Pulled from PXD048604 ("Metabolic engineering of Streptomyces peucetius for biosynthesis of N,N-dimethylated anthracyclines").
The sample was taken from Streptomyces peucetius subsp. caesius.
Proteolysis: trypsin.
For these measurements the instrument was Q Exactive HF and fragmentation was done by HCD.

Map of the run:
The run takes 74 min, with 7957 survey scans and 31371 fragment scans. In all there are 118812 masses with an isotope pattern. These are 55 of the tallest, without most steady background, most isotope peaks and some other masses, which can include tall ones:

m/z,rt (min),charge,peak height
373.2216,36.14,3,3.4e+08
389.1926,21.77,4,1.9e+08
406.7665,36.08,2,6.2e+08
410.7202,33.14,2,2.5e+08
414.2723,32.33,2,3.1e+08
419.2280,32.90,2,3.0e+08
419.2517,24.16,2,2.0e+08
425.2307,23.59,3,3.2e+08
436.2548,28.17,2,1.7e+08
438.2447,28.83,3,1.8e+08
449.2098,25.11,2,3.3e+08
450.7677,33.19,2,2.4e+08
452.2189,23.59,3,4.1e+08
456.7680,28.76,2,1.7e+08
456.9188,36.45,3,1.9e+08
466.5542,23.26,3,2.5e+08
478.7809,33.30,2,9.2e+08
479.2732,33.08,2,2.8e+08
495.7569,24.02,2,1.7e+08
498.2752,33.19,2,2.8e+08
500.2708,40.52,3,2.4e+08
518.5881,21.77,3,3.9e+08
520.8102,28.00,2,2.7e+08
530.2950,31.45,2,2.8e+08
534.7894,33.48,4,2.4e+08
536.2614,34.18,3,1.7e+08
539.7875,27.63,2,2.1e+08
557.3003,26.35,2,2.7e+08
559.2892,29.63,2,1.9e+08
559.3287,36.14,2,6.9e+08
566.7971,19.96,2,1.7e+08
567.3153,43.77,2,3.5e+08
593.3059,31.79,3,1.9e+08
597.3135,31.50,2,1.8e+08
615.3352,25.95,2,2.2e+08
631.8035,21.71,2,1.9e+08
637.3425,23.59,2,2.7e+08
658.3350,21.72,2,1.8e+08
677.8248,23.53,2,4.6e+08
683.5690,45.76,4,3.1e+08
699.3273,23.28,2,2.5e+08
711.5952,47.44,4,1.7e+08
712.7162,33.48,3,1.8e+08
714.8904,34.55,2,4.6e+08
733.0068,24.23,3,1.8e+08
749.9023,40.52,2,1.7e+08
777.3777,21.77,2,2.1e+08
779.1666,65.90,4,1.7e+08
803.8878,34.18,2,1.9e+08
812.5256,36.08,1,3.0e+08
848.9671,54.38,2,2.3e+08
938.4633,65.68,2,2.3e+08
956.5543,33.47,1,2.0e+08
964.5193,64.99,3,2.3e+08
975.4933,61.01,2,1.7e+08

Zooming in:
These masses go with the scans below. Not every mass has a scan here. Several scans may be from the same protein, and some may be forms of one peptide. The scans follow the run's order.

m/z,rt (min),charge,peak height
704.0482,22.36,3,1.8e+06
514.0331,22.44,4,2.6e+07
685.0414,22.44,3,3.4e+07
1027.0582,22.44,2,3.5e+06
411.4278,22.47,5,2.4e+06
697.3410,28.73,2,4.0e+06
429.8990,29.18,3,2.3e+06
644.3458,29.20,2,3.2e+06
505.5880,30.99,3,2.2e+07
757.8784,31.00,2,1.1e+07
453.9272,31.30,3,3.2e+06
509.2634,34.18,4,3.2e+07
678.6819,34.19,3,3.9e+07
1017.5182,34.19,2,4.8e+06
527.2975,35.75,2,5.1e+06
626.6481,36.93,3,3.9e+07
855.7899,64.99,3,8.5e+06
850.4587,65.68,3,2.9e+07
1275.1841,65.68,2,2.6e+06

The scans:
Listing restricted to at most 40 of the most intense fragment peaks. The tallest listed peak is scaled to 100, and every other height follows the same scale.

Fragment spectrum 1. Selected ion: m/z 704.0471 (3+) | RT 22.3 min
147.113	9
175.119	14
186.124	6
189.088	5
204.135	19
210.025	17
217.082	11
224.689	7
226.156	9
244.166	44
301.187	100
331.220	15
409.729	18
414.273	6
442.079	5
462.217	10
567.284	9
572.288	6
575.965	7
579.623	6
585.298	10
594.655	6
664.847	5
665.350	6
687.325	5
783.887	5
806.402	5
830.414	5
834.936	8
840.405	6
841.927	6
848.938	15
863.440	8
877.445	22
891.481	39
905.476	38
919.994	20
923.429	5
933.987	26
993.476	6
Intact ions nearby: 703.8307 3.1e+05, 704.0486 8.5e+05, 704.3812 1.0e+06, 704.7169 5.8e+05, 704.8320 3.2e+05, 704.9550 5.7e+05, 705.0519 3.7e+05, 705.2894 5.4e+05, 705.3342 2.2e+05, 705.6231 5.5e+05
Peptide call: RVAEETTRAEGKPE[Carbamidomethyl]AALPK
Reliability: very low
Close rivals: RVAEETTRAEGK[Carbamidomethyl]PEAALPK - very low
Localization is not certain.
From: Elongation factor Ts (tsf, A0ABY6ICE8), if the peptide is right
What each peak is under the best match: 147.113 y1, 226.156 y2-H2O, 244.166 y2, 567.284 b5-H2O, 572.288 b10²⁺, 585.298 b5, 664.847 b12²⁺, 665.350 b12²⁺ 13C, 806.402 b14²⁺, 841.927 b15²⁺, 877.445 b16²⁺, 933.987 b17²⁺

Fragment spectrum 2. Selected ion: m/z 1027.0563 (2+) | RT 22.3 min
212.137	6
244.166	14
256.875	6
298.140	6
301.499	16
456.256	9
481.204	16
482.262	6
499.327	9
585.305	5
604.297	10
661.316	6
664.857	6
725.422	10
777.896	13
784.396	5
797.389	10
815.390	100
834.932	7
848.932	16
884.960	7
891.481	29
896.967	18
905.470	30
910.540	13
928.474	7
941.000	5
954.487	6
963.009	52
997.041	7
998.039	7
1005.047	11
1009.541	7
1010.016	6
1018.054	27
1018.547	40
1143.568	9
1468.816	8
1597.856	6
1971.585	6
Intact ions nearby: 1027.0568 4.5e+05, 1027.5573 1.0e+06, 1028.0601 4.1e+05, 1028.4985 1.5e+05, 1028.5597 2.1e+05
Peptide call: RVAEETTRAEGKPEAALPK
Reliability: high
From: Elongation factor Ts (tsf, A0ABY6ICE8)
What each peak is: 244.166 y2, 298.140 int. PEA, 456.256 b4, 482.262 int. PEAAL, 499.327 y5, 585.305 b5, 664.857 b12²⁺, 725.422 y7, 777.896 b14²⁺, 848.932 b16²⁺, 896.967 b17-NH3²⁺, 905.470 b17²⁺, 910.540 y9, 1018.054 p-H2O²⁺, 1018.547 p-NH3²⁺, 1143.568 b10, 1468.816 y14, 1597.856 y15

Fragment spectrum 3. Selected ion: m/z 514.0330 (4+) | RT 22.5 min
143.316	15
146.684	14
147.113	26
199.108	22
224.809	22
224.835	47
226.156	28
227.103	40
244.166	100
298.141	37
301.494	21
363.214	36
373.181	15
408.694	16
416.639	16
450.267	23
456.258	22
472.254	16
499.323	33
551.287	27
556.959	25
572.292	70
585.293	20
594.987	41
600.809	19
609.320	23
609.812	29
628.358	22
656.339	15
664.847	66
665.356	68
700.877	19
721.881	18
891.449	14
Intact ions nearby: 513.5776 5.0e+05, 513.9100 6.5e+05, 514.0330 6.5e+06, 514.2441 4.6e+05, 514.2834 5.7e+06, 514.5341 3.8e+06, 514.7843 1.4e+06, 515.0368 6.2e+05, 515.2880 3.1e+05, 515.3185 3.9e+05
Same neutral mass as scan 2, at another charge and at about the same time. The peaks in common include scan 2's b4, b5, b12²⁺, y2 and y5.
Peptide call: RVAEETTRAEGKPEAALPK
Reliability: very high
From: Elongation factor Ts (tsf, A0ABY6ICE8)
What each peak is: 147.113 y1, 199.108 int. PE-CO, 226.156 y2-H2O, 227.103 int. PE, 244.166 y2, 298.141 int. PEA, 363.214 y7²⁺, 456.258 b4, 472.254 b8²⁺, 499.323 y5, 572.292 b10²⁺, 585.293 b5, 600.809 b11²⁺, 628.358 y6, 656.339 b12-NH3²⁺, 664.847 b12²⁺

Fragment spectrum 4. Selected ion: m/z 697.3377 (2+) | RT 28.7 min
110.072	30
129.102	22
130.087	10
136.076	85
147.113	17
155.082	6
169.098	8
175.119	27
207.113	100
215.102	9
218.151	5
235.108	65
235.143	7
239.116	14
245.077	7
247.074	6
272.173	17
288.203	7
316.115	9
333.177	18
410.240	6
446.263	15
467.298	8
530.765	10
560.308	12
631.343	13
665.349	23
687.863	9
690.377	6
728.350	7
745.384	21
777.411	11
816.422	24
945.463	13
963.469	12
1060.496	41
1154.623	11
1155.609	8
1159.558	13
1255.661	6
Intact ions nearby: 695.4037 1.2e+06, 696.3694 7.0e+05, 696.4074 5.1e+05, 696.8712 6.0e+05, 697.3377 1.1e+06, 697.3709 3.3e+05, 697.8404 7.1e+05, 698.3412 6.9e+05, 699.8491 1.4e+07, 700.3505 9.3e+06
Peptide call: AYVDEANANLGEK
Reliability: very high
From: Elongation factor Ts (tsf, A0ABY6ICE8)
What each peak is: 129.102 y1-H2O, 130.087 y1-NH3, 136.076 immonium Y, 147.113 y1, 207.113 a2, 215.102 int. VD, 235.108 b2, 245.077 int. DE, 316.115 int. DEA, 333.177 y3, 446.263 y4, 560.308 y5, 631.343 y6, 728.350 y7-NH3, 745.384 y7, 816.422 y8, 945.463 y9, 1060.496 y10, 1159.558 y11

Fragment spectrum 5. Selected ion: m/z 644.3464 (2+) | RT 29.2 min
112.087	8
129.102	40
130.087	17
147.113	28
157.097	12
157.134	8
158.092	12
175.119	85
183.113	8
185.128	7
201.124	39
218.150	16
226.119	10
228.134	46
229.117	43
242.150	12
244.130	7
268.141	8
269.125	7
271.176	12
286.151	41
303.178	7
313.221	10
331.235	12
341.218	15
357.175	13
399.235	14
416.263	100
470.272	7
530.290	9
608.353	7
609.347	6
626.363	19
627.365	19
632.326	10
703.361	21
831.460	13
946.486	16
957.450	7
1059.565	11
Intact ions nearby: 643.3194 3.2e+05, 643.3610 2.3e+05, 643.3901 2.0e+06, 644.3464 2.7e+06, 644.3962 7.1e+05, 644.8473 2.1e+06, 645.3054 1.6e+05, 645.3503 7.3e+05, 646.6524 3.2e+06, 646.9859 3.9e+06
Peptide call: VELDKADADLAK
Reliability: very high
From: Elongation factor Ts (tsf, A0ABY6ICE8)
What each peak is: 129.102 y1-H2O, 130.087 y1-NH3, 147.113 y1, 201.124 a2, 218.150 y2, 229.117 b2, 313.221 y3-H2O, 331.235 y3, 530.290 y10²⁺, 632.326 y6, 703.361 y7, 831.460 y8, 946.486 y9, 957.450 b9, 1059.565 y10

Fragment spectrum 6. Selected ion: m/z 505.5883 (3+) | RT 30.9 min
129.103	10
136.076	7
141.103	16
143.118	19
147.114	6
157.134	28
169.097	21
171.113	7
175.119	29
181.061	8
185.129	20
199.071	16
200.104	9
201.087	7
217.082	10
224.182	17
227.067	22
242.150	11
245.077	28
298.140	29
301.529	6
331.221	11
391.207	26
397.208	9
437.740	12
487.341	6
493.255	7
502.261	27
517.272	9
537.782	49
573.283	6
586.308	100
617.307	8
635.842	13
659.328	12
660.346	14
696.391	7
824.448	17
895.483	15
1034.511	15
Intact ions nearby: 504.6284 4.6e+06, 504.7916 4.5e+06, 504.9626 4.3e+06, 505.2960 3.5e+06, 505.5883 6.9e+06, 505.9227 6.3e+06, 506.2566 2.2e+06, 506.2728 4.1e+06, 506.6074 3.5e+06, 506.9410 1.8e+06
Peptide call: EDVPAEVVESERR
Reliability: very high
From: Elongation factor Ts (tsf, A0ABY6ICE8)
What each peak is: 141.103 int. PA-CO, 169.097 int. PA, 175.119 y1, 201.087 int. AE, 217.082 a2, 227.067 b2-H2O, 245.077 b2, 298.140 int. PAE, 331.221 y2, 391.207 y10³⁺, 397.208 int. VPAE, 437.740 y7²⁺, 493.255 y8-H2O²⁺, 502.261 y8²⁺, 537.782 y9²⁺, 586.308 y10²⁺, 635.842 y11²⁺

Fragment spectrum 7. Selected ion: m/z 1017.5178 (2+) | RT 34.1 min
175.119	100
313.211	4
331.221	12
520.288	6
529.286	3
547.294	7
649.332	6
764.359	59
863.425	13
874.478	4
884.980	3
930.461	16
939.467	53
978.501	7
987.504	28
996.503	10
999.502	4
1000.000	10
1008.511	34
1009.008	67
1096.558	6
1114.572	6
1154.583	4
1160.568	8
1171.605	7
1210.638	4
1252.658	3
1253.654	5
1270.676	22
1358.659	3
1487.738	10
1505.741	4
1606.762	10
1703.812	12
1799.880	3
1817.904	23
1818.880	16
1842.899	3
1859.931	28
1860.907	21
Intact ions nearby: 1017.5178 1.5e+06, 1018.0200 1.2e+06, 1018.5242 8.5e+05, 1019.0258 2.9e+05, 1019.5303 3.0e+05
Against scan 6, the neutral mass is about 519.28 Da heavier. The peaks in common include scan 6's y1 and y2. Shifted by that mass: that scan's b2 to 764.359 (b6 here).
Peptide call: YLSREDVPAEVVESERR
Reliability: very high
From: Elongation factor Ts (tsf, A0ABY6ICE8)
What each peak is: 175.119 y1, 313.211 y2-H2O, 331.221 y2, 520.288 b4, 529.286 y4-H2O, 547.294 y4, 649.332 b5, 764.359 b6, 863.425 b7, 874.478 y7, 930.461 b16²⁺, 1008.511 p-H2O²⁺, 1009.008 p-NH3²⁺, 1154.583 y10-NH3, 1160.568 b10, 1171.605 y10, 1252.658 y11-H2O, 1253.654 y11-NH3, 1270.676 y11, 1487.738 b13, 1703.812 b15, 1842.899 b16-NH3, 1859.931 b16

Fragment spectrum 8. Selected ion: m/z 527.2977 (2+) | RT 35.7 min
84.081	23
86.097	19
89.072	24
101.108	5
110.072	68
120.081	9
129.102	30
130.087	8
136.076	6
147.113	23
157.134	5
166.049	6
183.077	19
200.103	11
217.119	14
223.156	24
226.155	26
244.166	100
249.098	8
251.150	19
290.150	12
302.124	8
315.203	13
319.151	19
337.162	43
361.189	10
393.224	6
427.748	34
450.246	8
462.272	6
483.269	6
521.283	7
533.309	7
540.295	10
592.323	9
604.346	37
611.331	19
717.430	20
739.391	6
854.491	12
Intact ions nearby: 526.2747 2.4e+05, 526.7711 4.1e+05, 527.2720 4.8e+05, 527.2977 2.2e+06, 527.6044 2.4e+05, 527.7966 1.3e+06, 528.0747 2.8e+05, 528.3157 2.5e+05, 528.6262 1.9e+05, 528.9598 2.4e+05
Peptide call: AQHIAAFAPK
Reliability: very high
From: Elongation factor Ts (tsf, A0ABY6ICE8)
What each peak is: 84.081 immonium K-NH3, 86.097 immonium L/I, 101.108 immonium K, 110.072 immonium H, 120.081 immonium F, 129.102 y1-H2O, 130.087 y1-NH3, 147.113 y1, 183.077 b2-NH3, 200.103 b2, 223.156 int. HI-CO, 226.155 y2-H2O, 244.166 y2, 251.150 int. HI, 290.150 int. AAF, 315.203 y3, 319.151 b3-H2O, 337.162 b3, 361.189 int. AAFA, 393.224 int. HIAA, 427.748 y8²⁺, 450.246 b4, 462.272 y4, 483.269 y9-NH3²⁺, 521.283 b5, 533.309 y5, 592.323 b6, 604.346 y6, 717.430 y7, 739.391 b7, 854.491 y8

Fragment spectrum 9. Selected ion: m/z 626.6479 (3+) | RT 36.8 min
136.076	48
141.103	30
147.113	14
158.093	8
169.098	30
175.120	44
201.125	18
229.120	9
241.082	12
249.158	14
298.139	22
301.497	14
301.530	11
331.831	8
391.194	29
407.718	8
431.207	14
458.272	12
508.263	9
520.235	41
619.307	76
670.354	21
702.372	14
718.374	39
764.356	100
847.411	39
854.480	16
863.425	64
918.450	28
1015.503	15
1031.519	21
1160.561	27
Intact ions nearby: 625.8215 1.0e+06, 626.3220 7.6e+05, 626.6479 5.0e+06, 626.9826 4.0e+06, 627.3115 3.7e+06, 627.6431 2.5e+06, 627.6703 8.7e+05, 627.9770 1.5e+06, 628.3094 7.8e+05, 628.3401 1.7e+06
Compared with scan 7, this peptide measures about 156.10 Da lighter. Shared peaks include scan 7's b6, b7, b10 and y1. Moved by the same mass: scan 7's y4 to 391.194 (y3 here), y7 to 718.374 (y6 here), y10 to 1015.503 (y9 here).
Peptide call: YLSREDVPAEVVESER
Reliability: very high
From: Elongation factor Ts (tsf, A0ABY6ICE8)
What each peak is: 136.076 immonium Y, 141.103 int. PA-CO, 158.093 y1-NH3, 169.098 int. PA, 175.120 y1, 201.125 int. LS, 229.120 int. EV, 249.158 a2, 298.139 int. PAE, 391.194 y3, 508.263 y9²⁺, 520.235 y4, 619.307 y5, 718.374 y6, 764.356 b6, 847.411 y7, 863.425 b7, 918.450 y8, 1015.503 y9, 1031.519 b9, 1160.561 b10

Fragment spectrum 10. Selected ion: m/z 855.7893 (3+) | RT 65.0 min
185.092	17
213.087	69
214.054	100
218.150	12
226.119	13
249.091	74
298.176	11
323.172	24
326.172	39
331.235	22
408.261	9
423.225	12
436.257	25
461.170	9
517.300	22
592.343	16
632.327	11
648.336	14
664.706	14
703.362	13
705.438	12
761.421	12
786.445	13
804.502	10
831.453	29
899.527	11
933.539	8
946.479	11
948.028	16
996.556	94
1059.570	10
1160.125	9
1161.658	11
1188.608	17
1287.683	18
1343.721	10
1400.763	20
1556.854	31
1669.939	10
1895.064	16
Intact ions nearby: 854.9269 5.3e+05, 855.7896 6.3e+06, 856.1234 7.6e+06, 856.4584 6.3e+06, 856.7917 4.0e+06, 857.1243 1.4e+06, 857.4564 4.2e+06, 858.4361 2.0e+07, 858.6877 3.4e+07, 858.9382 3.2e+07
Relative to scan 5, the neutral mass is about 1277.67 Da heavier. Shared peaks include scan 5's y2, y3, y6, y7, y8, y9 and y10.
Peptide call: TM[Oxidation]PDLPPQIGVLVELDKADADLAK
Reliability: very high
From: Elongation factor Ts (tsf, A0ABY6ICE8)
What each peak is: 185.092 b2-CH4SO, 213.087 int. PD, 218.150 y2, 226.119 int. PQ, 249.091 b2, 323.172 int. PPQ, 326.172 int. PDL, 331.235 y3, 423.225 int. PDLP, 436.257 int. LPPQ, 461.170 b4, 517.300 y5, 592.343 int. PPQIGV, 632.327 y6, 648.336 int. PDLPPQ, 703.362 y7, 831.453 y8, 946.479 y9, 948.028 y18²⁺, 996.556 y19²⁺, 1059.570 y10, 1188.608 y11, 1287.683 y12, 1400.763 y13, 1556.854 y15, 1669.939 y16, 1895.064 y18

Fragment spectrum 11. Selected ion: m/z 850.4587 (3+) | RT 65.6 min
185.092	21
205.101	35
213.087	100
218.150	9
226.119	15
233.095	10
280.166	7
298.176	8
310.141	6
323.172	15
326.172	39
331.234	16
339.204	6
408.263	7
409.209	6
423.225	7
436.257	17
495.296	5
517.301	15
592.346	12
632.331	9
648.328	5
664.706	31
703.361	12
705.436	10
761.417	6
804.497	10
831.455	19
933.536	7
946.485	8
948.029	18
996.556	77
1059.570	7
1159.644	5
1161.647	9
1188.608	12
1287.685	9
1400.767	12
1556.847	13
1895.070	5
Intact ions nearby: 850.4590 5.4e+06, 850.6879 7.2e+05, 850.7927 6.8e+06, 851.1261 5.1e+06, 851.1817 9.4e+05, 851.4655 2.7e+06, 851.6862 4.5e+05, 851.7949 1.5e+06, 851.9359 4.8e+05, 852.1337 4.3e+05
Against scan 10, this peptide measures about 15.99 Da lighter. Recurring here: that scan's y10, y11, y12, y13, y15, y18, y18²⁺ and y19²⁺. Shifted by that mass: that scan's b2 to 233.095.
Peptide call: TMPDLPPQIGVLVELDKADADLAK
Reliability: very high
From: Elongation factor Ts (tsf, A0ABY6ICE8)
What each peak is: 185.092 int. PD-CO, 205.101 a2, 213.087 int. PD, 218.150 y2, 226.119 int. PQ, 233.095 b2, 323.172 int. PPQ, 326.172 int. PDL, 331.234 y3, 339.204 int. PQI, 423.225 int. PDLP, 436.257 int. LPPQ, 495.296 int. PQIGV, 517.301 y5, 592.346 int. PPQIGV, 632.331 y6, 703.361 y7, 831.455 y8, 946.485 y9, 948.029 y18²⁺, 996.556 y19²⁺, 1059.570 y10, 1188.608 y11, 1287.685 y12, 1400.767 y13, 1556.847 y15, 1895.070 y18

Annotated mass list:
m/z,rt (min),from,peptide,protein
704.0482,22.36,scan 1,RVAEETTRAEGKPE[Carbamidomethyl]AALPK (only a guess),"tsf, if the peptide is right"
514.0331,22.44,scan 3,RVAEETTRAEGKPEAALPK,tsf
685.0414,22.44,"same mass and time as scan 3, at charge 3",RVAEETTRAEGKPEAALPK,tsf
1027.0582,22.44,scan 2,RVAEETTRAEGKPEAALPK,tsf
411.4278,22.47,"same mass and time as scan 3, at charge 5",RVAEETTRAEGKPEAALPK,tsf
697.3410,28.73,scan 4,AYVDEANANLGEK,tsf
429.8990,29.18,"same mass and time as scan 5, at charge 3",VELDKADADLAK,tsf
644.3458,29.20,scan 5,VELDKADADLAK,tsf
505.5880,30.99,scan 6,EDVPAEVVESERR,tsf
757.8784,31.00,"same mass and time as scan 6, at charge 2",EDVPAEVVESERR,tsf
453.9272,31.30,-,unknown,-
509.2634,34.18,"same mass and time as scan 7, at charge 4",YLSREDVPAEVVESERR,tsf
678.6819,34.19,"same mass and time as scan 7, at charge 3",YLSREDVPAEVVESERR,tsf
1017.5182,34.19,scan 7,YLSREDVPAEVVESERR,tsf
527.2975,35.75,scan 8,AQHIAAFAPK,tsf
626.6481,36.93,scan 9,YLSREDVPAEVVESER,tsf
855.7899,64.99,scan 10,TM[Oxidation]PDLPPQIGVLVELDKADADLAK,tsf
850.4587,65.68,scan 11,TMPDLPPQIGVLVELDKADADLAK,tsf
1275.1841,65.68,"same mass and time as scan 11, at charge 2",TMPDLPPQIGVLVELDKADADLAK,tsf

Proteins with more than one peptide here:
- Scans 2, 3, 4, 5, 6, 7, 8, 9, 10 and 11: 8 peptides of Elongation factor Ts (tsf, A0ABY6ICE8). These scans cover residues 126-138, 159-182 and 185-229 of its 278 residues. Scan 1 may belong here too.